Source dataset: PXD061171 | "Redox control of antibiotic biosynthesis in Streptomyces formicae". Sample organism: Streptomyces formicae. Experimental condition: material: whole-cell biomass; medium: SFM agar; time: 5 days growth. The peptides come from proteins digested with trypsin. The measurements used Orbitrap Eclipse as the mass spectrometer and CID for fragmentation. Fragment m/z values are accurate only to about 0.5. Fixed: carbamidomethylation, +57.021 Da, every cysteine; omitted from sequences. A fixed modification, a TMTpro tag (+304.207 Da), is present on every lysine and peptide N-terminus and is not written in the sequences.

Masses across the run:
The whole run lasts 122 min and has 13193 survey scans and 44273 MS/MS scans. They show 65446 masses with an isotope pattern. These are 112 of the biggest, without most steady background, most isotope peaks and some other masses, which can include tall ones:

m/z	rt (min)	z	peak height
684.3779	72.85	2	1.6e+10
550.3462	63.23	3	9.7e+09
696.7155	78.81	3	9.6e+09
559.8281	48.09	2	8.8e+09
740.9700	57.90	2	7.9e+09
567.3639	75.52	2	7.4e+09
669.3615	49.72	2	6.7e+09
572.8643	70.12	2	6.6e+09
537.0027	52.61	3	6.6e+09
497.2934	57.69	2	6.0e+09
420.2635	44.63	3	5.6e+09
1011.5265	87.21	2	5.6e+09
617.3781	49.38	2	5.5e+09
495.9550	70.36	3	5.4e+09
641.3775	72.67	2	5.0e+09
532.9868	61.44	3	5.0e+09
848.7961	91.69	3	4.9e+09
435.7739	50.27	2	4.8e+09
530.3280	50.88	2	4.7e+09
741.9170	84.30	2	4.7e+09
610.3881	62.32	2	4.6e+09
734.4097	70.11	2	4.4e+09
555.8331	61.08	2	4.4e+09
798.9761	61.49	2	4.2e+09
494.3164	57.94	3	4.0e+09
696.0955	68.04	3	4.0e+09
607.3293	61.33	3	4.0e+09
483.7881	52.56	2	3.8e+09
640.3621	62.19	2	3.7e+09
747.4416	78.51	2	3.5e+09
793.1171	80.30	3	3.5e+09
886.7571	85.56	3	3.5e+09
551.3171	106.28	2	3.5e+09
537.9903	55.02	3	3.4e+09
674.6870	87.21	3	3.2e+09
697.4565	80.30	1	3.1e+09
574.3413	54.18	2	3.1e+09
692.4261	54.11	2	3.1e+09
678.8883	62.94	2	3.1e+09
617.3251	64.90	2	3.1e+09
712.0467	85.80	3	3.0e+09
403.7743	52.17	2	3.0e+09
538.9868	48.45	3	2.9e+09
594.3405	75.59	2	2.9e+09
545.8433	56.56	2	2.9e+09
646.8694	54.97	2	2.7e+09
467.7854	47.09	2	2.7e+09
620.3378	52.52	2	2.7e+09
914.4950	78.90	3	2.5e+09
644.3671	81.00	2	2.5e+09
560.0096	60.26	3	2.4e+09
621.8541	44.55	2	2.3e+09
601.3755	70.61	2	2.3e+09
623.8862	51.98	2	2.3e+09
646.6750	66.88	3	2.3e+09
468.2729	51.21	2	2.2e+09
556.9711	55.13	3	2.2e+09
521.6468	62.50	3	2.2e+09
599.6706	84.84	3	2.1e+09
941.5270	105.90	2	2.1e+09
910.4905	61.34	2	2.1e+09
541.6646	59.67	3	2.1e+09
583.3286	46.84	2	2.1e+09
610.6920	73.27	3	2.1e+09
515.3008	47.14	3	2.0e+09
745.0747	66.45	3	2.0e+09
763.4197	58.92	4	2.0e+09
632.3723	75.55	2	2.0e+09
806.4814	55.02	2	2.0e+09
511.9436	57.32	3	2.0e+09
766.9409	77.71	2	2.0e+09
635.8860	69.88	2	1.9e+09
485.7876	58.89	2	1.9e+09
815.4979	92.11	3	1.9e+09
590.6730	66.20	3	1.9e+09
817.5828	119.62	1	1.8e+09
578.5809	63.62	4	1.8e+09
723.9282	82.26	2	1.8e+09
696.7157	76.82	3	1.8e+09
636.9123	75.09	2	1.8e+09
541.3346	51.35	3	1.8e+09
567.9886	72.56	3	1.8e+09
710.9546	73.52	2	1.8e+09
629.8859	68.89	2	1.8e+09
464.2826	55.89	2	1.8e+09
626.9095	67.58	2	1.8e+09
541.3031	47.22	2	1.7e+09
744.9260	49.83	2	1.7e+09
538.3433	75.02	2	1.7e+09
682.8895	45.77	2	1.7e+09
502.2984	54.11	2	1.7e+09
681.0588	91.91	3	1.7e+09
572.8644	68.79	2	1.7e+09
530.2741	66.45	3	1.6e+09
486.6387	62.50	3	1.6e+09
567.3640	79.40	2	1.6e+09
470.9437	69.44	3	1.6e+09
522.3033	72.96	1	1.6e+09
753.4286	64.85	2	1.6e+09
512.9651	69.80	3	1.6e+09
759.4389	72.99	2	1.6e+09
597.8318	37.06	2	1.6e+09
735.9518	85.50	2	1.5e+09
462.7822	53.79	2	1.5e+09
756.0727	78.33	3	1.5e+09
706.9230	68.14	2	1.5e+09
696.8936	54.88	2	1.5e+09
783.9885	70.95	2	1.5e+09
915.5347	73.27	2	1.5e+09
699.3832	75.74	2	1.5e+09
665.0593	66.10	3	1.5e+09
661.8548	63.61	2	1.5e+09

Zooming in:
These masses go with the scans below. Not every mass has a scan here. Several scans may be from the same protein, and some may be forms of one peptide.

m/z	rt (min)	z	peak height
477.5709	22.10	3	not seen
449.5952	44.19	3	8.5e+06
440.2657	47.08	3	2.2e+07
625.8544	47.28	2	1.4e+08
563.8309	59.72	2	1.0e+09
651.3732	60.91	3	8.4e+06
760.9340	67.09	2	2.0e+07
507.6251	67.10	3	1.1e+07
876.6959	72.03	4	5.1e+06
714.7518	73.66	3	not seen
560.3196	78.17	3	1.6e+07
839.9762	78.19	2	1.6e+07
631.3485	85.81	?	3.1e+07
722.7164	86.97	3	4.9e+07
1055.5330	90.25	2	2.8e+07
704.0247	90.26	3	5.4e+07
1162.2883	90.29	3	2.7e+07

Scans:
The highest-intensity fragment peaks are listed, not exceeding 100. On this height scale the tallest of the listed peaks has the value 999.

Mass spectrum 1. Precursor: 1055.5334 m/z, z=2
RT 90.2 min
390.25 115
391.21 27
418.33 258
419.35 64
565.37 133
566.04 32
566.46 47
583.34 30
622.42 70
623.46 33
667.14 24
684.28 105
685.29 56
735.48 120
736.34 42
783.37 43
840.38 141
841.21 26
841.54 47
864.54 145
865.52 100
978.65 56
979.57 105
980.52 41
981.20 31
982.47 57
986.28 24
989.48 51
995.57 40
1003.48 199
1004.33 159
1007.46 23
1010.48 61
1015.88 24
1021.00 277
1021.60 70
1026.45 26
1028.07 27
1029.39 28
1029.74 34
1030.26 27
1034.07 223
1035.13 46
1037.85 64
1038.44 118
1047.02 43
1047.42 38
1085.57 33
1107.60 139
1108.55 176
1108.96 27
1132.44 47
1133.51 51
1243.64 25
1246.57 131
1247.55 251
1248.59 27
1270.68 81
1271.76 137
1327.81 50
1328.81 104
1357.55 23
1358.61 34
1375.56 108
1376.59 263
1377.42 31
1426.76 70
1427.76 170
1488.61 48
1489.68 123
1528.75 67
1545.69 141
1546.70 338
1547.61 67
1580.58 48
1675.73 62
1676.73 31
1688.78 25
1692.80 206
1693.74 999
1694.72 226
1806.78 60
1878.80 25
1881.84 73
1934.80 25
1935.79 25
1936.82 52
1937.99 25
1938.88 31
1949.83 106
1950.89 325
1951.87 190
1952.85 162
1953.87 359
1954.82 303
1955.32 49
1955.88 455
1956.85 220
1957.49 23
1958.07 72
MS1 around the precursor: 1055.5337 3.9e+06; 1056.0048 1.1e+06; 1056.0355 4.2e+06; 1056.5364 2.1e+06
Putative peptide: IFGLENEYGVTCTFR
Probability: 99%
Protein: Pup--protein ligase (pafA, A0ABY3WNA6)
Peaks accounted for:
ion	m/z
b1	418.33
y14	1692.80
y8	1003.48
y8 13C	1004.33
b5	864.54
y7	840.38
y13	1545.69
b7	1107.60
b2	565.37
y10	1246.57
b4	735.48
a1	390.25
y11	1375.56
y5	684.28
b5 13C	865.52
b8	1270.68
b10	1426.76
b3	622.42
y13-NH3	1528.75
b1 13C	419.35
y14-NH3	1675.73
b6	978.65
y5 13C	685.29
b9	1327.81
y12	1488.61
y9	1132.44
y6	783.37
b4 13C	736.34
y11-NH3	1358.61
b3 13C	623.46
y14-NH3 13C	1676.73
y4	583.34
y7 13C	841.21
y11-H2O	1357.55

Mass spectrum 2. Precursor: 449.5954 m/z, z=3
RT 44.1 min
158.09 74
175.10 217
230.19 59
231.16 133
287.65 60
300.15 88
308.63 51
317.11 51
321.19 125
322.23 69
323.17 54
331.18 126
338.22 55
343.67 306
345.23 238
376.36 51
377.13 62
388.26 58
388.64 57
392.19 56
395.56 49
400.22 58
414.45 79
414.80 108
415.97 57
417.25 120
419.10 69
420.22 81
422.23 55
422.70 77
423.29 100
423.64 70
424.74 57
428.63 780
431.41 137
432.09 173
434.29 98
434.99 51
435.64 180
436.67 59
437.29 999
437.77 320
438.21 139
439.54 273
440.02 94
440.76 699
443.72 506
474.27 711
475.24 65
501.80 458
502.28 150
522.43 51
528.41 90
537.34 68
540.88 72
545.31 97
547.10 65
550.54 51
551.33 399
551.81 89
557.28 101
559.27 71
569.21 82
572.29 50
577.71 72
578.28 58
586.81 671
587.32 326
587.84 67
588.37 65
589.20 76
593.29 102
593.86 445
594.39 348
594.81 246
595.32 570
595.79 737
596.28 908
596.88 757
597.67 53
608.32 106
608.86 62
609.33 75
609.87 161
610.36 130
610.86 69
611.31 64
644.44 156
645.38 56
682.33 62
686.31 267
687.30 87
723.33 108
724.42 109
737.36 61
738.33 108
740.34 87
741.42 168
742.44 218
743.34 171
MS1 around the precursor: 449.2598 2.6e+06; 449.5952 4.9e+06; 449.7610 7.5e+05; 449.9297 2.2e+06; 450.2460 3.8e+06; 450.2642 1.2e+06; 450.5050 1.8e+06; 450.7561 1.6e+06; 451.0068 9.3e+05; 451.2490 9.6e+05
Putative peptide: RLSPDEVAR
Probability: 99%
Protein: Pup--protein ligase (pafA, A0ABY3WNA6)
Peaks accounted for:
ion	m/z
b5^2	437.29
y4	474.27
b8^2	586.81
b6^2	501.80
b7^2	551.33
y6^2	343.67
y6	686.31
y3	345.23
y1	175.10
b3-NH3	644.44
b1^2	231.16
b3^2	331.18
y6 13C	687.30
y5	589.20
y4 13C	475.24
b3-NH3 13C	645.38

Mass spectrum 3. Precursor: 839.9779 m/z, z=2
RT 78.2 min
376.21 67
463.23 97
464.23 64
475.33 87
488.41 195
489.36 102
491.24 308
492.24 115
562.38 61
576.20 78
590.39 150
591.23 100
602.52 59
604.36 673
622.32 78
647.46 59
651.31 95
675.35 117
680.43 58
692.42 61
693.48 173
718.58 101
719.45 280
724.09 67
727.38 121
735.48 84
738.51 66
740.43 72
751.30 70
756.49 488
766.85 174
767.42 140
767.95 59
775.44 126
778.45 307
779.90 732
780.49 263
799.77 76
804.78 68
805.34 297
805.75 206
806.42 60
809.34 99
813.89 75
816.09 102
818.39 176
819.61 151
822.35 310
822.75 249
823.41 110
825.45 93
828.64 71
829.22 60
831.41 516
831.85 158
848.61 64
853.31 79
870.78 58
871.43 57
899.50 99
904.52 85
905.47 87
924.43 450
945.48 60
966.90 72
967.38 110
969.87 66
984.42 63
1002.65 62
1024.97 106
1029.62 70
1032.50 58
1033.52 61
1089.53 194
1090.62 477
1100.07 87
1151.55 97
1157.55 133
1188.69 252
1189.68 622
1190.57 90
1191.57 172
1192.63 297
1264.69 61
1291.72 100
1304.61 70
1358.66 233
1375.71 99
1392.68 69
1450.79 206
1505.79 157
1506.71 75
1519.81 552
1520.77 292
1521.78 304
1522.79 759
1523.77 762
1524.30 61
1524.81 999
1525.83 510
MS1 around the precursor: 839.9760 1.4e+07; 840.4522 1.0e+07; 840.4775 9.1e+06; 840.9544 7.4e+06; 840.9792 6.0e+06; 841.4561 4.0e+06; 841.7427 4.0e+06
Putative peptide: WVGSAVTGEVTLR
Probability: 90%
Protein: Argininosuccinate synthase (argG, A0A291QN92)
Peaks accounted for:
ion	m/z
b1	491.24
b5	805.34
y12	1188.69
y4	488.41
y11	1089.53
b9	1191.57
b2	590.39
y7	775.44
b1 13C	492.24
a1	463.23
b6	904.52
a2	562.38
y9	945.48
b3	647.46
y10	1032.50

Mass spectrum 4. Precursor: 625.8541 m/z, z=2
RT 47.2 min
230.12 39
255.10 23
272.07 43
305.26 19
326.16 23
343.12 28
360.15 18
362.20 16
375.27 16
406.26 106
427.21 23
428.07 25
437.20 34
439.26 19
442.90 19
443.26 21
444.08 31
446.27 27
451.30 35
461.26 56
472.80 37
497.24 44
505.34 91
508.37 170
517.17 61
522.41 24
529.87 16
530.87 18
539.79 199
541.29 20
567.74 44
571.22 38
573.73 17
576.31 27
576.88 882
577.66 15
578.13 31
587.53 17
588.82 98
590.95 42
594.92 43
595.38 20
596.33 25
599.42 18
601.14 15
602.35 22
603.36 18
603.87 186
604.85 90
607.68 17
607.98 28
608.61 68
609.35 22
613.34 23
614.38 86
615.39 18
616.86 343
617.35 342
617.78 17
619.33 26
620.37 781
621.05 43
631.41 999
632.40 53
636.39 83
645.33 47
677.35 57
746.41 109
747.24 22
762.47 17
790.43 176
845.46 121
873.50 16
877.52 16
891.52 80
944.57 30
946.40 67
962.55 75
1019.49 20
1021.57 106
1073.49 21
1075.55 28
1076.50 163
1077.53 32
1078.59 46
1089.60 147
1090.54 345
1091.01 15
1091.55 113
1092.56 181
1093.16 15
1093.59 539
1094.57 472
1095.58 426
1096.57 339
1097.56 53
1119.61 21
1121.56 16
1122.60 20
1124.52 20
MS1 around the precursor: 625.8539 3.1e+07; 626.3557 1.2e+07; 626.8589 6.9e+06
Putative peptide: TVDGITANR
Probability: 99%
Protein: Fumarate hydratase class II (fumC, A0A291QF94)
Peaks accounted for:
ion	m/z
y6	631.41
b3	620.37
precursor-H2O^2	616.86
b5	790.43
b8	1076.50
y8	845.46
y7	746.41
b1	406.26
b2	505.34
y6-NH3	614.38
b6	891.52
b7	962.55
b4	677.35
y4	461.26
y6 13C	632.40
b8 13C	1077.53
b7-H2O	944.57
y6-H2O	613.34
y7 13C	747.24
b3-H2O	602.35
y4-H2O	443.26
y6-NH3 13C	615.39

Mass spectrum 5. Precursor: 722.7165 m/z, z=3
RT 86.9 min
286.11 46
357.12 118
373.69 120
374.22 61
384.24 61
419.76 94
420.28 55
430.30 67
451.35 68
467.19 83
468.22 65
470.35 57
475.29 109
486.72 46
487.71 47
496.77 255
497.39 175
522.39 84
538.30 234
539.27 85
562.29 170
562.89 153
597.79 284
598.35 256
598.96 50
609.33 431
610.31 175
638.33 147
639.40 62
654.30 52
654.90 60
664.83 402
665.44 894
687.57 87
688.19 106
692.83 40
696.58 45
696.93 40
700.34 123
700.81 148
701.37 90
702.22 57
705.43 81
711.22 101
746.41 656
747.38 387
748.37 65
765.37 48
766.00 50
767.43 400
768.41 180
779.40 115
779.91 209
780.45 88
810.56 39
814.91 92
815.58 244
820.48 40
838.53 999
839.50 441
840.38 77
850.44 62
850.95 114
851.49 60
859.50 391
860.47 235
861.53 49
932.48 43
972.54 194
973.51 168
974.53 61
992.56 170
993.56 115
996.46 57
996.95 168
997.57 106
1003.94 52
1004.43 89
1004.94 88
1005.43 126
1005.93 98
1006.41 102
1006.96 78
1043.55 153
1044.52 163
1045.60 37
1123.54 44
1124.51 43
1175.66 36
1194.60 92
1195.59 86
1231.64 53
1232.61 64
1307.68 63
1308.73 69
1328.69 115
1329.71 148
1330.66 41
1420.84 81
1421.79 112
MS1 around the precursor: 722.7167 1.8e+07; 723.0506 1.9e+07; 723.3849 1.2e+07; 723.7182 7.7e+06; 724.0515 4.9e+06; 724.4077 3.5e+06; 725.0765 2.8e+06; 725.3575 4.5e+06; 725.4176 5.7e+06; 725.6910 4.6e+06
Putative peptide: GIYEAPGMALLHAAYER
Probability: 99%
Protein: Argininosuccinate synthase (argG, A0A291QN92)
Peaks accounted for:
ion	m/z
b5	838.53
y6	746.41
b5 13C	839.50
y5	609.33
y12^2	664.83
b4	767.43
y7	859.50
y6 13C	747.38
b9^2	597.79
y7 13C	860.47
y4	538.30
b12^2	779.91
y8	972.54
b4 13C	768.41
y5 13C	610.31
b7	992.56
b8^2	562.29
y9	1043.55
y13^2	700.81
b3	638.33
y6^2	373.69
b7 13C	993.56
y12	1328.69
b14^2	850.95
b2	475.29
b11^2	711.22
b13^2	814.91
b9	1194.60
b9 13C	1195.59
y4 13C	539.27
y9^2	522.39
y3	467.19
b11	1420.84
y7^2	430.30
b10	1307.68
b3 13C	639.40
b16^2	996.46
y11	1231.64
b10^2	654.30
y8^2	486.72
y2-H2O	286.11
b8	1123.54
b5-H2O	820.48

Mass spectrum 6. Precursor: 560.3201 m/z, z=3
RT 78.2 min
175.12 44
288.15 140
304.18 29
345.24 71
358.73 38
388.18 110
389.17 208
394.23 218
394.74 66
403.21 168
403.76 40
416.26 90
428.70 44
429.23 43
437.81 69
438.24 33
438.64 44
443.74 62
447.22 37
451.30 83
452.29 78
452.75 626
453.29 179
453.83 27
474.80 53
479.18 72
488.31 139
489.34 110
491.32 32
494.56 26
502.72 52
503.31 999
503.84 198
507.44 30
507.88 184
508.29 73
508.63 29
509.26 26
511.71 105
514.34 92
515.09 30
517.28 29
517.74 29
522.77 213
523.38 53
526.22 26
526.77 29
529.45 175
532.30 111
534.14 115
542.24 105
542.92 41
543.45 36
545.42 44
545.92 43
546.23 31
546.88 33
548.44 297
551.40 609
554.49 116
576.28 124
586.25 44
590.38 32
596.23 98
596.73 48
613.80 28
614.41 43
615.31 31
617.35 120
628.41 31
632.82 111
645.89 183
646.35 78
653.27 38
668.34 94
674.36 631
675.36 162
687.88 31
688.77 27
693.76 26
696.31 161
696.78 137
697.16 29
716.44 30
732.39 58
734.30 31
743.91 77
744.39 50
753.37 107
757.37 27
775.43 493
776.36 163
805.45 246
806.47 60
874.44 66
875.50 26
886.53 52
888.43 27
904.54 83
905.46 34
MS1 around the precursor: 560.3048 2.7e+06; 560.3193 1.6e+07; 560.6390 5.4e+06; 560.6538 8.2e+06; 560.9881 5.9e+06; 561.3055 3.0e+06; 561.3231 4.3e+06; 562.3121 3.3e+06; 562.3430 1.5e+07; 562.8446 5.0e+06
Same neutral mass as scan 3, at another charge and at about the same time. The peaks in common include scan 3's b1, b2, b5, b6, y4 and y7.
Putative peptide: WVGSAVTGEVTLR
Probability: 99%
Protein: Argininosuccinate synthase (argG, A0A291QN92)
Peaks accounted for:
ion	m/z
b7^2	503.31
y6	674.36
b6^2	452.75
y7	775.43
b5	805.45
b8-H2O^2	522.77
y3	389.17
y10-H2O^2	507.88
b10^2	645.89
y7 13C	776.36
y6 13C	675.36
b11^2	696.31
y2	288.15
y4	488.31
y5	617.35
precursor-H2O^3	554.49
y7^2	388.18
b12^2	753.37
b9^2	596.23
b6	904.54
y8	874.44
b5 13C	806.47
y1	175.12
b6 13C	905.46
b2	590.38
b1	491.32
b4-H2O	716.44
y8 13C	875.50

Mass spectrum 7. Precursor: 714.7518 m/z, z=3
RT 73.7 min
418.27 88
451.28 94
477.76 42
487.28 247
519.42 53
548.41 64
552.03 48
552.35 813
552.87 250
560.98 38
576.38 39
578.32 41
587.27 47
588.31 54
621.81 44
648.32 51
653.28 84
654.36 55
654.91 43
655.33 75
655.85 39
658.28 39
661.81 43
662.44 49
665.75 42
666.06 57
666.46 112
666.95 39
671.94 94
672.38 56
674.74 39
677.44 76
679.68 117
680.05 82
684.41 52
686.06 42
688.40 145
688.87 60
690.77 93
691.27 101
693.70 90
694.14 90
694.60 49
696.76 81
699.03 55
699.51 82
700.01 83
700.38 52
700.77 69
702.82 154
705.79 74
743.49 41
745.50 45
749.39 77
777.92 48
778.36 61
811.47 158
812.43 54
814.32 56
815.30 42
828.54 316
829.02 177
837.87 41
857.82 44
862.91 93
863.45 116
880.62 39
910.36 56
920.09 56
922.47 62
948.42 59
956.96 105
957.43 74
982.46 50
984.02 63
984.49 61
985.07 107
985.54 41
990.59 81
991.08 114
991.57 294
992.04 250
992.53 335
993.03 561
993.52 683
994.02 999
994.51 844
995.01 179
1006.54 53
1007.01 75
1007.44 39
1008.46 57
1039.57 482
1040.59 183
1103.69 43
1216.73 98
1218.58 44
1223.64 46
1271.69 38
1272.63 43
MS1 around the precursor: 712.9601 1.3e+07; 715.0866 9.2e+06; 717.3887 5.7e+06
Putative peptide: unknown

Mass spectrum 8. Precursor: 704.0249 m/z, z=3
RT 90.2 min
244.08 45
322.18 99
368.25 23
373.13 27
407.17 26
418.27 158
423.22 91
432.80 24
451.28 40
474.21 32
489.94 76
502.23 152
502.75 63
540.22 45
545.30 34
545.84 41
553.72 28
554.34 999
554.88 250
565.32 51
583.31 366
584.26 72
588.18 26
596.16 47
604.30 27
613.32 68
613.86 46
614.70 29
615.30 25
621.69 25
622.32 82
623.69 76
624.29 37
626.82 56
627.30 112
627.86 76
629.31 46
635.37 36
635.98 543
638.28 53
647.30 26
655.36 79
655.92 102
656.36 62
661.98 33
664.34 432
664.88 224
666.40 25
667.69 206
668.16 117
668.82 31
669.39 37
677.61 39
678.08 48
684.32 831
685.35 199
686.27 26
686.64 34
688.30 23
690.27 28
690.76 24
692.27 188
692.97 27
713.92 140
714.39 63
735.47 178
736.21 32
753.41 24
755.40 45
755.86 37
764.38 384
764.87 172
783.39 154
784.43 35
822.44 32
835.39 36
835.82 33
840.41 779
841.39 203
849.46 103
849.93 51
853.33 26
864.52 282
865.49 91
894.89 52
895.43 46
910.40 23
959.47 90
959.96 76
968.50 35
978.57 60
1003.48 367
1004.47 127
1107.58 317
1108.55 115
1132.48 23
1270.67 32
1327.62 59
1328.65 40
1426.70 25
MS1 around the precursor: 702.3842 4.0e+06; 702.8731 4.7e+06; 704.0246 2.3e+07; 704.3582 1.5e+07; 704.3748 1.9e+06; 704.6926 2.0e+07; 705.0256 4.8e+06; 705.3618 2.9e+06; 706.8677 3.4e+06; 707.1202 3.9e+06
The same neutral mass as scan 1, at another charge and at about the same time. Shared peaks include scan 1's b9, b10, y4, y5, y6, y7, y8 and y9.
Putative peptide: IFGLENEYGVTCTFR
Probability: 99%
Protein: Pup--protein ligase (pafA, A0ABY3WNA6)
Peaks accounted for:
ion	m/z
b7^2	554.34
y5	684.32
y7	840.41
b8^2	635.98
b9^2	664.34
b11^2	764.38
y8	1003.48
y4	583.31
b7	1107.58
b5	864.52
y7 13C	841.39
y5 13C	685.35
b4	735.47
b1	418.27
y6	783.39
y8^2	502.23
b10^2	713.92
y8 13C	1004.47
b7 13C	1108.55
b8-H2O^2 or b8-NH3^2	627.30
y2	322.18
y3	423.22
b5 13C	865.49
b14-H2O^2	959.47
b3	622.32
y4 13C	584.26
b6	978.57
b9	1327.62
b9 13C	1328.65
y6 13C	784.43
b14^2	968.50
b8	1270.67
y7-H2O	822.44
b10	1426.70
y11^2	688.30
y9	1132.48

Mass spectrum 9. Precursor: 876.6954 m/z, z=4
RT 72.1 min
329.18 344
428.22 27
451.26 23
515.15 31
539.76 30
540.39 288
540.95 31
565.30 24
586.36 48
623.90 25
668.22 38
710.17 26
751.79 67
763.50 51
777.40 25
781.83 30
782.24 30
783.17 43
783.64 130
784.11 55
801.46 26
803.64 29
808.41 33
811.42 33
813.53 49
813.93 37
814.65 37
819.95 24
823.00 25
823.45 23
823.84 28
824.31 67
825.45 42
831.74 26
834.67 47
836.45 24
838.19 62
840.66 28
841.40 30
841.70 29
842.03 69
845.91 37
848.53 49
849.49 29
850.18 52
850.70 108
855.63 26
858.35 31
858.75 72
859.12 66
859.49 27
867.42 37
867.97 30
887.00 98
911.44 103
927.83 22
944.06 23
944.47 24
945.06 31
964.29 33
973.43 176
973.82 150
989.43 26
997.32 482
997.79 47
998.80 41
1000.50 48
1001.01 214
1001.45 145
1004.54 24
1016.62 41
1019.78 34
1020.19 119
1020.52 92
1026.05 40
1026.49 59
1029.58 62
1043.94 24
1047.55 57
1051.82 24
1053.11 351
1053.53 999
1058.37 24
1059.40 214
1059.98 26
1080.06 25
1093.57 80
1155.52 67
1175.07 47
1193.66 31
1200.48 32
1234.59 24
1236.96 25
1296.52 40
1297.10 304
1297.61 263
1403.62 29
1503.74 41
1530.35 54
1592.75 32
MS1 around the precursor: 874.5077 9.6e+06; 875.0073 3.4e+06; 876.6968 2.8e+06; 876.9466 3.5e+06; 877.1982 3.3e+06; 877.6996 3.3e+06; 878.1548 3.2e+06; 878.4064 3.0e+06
Putative peptide: DKGAVPCTYTADIGQYDEPDIASVPGR
Probability: 98%
Protein: Argininosuccinate synthase (argG, A0A291QN92)
Peaks accounted for:
ion	m/z
y3	329.18
b18^2	1297.10
b5^2	540.39
b13^2	1001.01
y9	911.44
b11^2	887.00
b14-H2O^2	1020.52
b15^2	1093.57
y6	586.36
y14	1503.74
y5	515.15
y4	428.22

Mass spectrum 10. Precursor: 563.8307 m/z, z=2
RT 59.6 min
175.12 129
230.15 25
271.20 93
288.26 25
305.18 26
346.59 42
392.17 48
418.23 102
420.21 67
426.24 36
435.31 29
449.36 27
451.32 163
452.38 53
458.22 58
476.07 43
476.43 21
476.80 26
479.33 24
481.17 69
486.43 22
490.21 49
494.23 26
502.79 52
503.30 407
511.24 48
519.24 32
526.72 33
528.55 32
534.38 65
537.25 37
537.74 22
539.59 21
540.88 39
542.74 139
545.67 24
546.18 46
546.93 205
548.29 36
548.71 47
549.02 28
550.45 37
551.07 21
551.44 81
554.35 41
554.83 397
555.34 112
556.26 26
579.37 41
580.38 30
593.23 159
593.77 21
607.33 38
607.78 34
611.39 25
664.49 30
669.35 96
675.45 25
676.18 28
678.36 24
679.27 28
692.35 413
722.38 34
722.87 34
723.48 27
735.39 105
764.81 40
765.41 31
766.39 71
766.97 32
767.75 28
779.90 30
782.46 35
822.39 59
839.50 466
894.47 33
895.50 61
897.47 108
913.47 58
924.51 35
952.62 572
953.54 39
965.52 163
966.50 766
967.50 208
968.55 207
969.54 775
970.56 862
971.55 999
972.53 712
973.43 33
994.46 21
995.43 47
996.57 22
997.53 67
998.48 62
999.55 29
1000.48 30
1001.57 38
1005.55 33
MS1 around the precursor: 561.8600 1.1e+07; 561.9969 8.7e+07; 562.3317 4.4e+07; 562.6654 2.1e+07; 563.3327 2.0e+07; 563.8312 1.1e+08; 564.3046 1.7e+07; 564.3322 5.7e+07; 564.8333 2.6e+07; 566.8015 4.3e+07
Putative peptide: SSNVFLR
Probability: 99%
Protein: Pup--protein ligase (pafA, A0ABY3WNA6)
Peaks accounted for:
ion	m/z
b6	952.62
b5	839.50
b4	692.35
precursor-H2O^2	554.83
a2	451.32
b3	593.23
y1	175.12
y6	735.39
y3-NH3	418.23
y2-NH3	271.20
y4	534.38
b5-NH3	822.39
b1	392.17
b6 13C	953.54
y3	435.31
y2	288.26
b2	479.33

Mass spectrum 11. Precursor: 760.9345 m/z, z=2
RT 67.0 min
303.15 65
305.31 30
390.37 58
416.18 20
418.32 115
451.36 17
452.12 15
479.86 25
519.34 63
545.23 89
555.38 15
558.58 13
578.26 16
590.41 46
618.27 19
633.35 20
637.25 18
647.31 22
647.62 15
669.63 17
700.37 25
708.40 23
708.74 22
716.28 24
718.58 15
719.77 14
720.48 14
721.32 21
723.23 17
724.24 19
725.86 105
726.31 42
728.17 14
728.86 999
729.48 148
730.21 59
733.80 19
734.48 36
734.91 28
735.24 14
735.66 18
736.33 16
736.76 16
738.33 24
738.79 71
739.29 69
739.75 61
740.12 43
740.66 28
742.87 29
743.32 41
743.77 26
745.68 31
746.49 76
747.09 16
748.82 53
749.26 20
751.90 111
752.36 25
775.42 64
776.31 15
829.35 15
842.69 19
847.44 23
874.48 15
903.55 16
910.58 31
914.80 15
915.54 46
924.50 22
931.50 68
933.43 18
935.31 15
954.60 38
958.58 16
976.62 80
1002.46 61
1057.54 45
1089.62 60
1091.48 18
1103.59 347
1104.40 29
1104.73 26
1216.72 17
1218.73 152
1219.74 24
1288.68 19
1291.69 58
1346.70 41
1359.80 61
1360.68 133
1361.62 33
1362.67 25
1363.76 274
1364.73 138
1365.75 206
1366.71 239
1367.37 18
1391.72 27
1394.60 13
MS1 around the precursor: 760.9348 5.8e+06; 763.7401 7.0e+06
Putative peptide: ITAGVTELEQR
Probability: 99%
Protein: SWIM-type domain-containing protein (KY5_4893c, A0A291QDX7)
Peaks accounted for:
ion	m/z
y10	1103.59
b9	1218.73
b5-NH3	729.48
b1	418.32
precursor-H2O^2	751.90
y4	545.23
b7	976.62
b5	746.49
y8	931.50
y2	303.15
y6	775.42
b2	519.34
y9	1002.46
b8	1089.62
a1	390.37
b3	590.41
b10	1346.70
y10 13C	1104.40
b9 13C	1219.74
b6	847.44
b4	647.31
y6 13C	776.31

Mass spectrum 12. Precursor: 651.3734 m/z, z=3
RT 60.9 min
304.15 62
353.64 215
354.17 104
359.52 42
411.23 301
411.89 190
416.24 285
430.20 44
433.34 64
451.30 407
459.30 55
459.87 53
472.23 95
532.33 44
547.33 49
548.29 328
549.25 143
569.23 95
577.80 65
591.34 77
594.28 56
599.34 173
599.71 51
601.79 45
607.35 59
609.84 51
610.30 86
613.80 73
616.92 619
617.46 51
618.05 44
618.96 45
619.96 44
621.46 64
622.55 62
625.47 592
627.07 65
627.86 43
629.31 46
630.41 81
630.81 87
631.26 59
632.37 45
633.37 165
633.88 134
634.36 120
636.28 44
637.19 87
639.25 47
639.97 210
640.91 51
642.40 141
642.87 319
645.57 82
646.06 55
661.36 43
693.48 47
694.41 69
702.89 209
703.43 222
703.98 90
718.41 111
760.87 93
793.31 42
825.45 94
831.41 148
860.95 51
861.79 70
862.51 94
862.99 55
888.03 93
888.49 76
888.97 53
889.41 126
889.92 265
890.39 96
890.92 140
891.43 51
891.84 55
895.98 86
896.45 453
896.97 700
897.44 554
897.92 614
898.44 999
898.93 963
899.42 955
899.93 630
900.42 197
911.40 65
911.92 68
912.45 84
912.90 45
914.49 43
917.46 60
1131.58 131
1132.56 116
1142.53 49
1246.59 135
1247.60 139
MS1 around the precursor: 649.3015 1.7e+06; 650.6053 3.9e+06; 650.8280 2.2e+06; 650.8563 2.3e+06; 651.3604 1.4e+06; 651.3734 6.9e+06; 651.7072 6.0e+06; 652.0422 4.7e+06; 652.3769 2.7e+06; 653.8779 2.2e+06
Putative peptide: QDVAQAVDDVKR
Probability: 95%
Protein: non-specific serine/threonine protein kinase (KY5_3300c, A0A291Q9T1)
Peaks accounted for:
ion	m/z
b2	548.29
y4^2	411.23
b11^2	889.92
y10^2	702.89
b2 13C	549.25
b9	1246.59
b8	1131.58
b8 13C	1132.56
b4	718.41
y11^2	760.87
precursor-H2O^3	645.57
b3-NH3	630.41
b1	433.34
b6	917.46
y2	607.35
b6^2	459.30
b3-H2O	629.31

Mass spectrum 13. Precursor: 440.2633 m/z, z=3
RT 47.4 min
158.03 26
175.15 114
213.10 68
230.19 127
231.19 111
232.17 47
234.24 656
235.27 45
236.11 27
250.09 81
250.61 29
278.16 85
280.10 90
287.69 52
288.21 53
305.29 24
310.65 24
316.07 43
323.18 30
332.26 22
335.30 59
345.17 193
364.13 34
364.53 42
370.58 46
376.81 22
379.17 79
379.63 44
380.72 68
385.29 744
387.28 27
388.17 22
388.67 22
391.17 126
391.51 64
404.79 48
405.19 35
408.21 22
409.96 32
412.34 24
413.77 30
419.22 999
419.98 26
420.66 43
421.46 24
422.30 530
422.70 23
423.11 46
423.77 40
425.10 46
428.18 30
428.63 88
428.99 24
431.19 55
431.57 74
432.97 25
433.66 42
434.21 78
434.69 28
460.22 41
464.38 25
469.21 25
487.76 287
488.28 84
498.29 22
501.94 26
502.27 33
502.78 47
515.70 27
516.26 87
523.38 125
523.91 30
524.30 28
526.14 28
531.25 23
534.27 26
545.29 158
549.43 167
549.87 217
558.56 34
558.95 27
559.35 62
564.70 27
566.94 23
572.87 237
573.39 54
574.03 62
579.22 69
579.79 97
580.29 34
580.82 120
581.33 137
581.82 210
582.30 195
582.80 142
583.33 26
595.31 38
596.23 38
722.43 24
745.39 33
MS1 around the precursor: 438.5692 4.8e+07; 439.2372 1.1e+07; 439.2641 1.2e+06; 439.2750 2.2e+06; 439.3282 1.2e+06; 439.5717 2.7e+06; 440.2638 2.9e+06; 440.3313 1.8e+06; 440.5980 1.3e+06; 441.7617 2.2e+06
Putative peptide: LRGEVDAVR
Probability: 65%
Protein: PAC domain-containing protein (KY5_7695c, A0A291QMM5), if the peptide is right
Peaks accounted for:
ion	m/z
b6^2	487.76
b8^2	572.87
y3	345.17
b7^2	523.38
y1	175.15
y5^2	280.10
y5	559.35
y4	460.22
y7	745.39

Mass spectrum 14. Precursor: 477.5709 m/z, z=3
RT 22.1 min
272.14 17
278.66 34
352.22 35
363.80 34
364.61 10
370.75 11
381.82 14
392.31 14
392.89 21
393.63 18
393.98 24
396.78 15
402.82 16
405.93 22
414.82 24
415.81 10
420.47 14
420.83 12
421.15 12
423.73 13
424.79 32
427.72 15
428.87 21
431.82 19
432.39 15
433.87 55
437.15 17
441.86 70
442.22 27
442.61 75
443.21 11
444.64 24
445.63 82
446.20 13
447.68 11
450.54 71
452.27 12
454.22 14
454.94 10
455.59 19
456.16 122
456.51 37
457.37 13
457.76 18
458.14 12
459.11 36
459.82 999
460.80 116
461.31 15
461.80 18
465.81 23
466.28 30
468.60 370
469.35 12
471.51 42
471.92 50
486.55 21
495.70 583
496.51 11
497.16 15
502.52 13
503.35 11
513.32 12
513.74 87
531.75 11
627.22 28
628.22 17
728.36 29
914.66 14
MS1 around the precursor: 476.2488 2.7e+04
Putative peptide: HNM[Oxidation]TMSHPR
Probability: 65%
Protein: Pup--protein ligase (pafA, A0ABY3WNA6), if the peptide is right
Peaks accounted for:
ion	m/z
y8^2	495.70
b5^2	468.60
b3^2	352.22
b2^2	278.66
y6	728.36
y5	627.22
b1	442.22

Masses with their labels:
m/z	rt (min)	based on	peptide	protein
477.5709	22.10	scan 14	HNM[Oxidation]TMSHPR (uncertain)	pafA, if the peptide is right
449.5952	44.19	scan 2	RLSPDEVAR	pafA
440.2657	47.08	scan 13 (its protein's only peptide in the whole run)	LRGEVDAVR (uncertain)	PAC domain-containing protein (A0A291QMM5), if the peptide is right (rests on one peptide)
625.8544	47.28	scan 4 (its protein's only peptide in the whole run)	TVDGITANR	fumC (rests on one peptide)
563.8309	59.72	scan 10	SSNVFLR	pafA
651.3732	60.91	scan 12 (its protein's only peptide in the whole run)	QDVAQAVDDVKR	non-specific serine/threonine protein kinase (A0A291Q9T1) (rests on one peptide)
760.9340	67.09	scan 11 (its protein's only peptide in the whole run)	ITAGVTELEQR	SWIM-type domain-containing protein (A0A291QDX7) (rests on one peptide)
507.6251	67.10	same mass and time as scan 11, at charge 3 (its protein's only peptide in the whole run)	ITAGVTELEQR	SWIM-type domain-containing protein (A0A291QDX7) (rests on one peptide)
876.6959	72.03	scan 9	DKGAVPCTYTADIGQYDEPDIASVPGR	argG
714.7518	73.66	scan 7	unassigned	-
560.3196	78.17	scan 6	WVGSAVTGEVTLR	argG
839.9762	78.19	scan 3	WVGSAVTGEVTLR	argG
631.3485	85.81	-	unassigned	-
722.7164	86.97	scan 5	GIYEAPGMALLHAAYER	argG
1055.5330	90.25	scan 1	IFGLENEYGVTCTFR	pafA
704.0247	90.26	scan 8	IFGLENEYGVTCTFR	pafA
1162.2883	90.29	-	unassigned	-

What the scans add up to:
- Scans 1, 2, 8 and 10: 3 peptides of Pup--protein ligase (pafA, A0ABY3WNA6). These scans cover residues 5-19, 23-31 and 43-49 of its 453 residues. Scan 14 may belong here too.
- Scans 3, 5, 6 and 9: 3 peptides of Argininosuccinate synthase (argG, A0A291QN92). These scans cover residues 33-59, 290-306 and 351-363 of its 482 residues.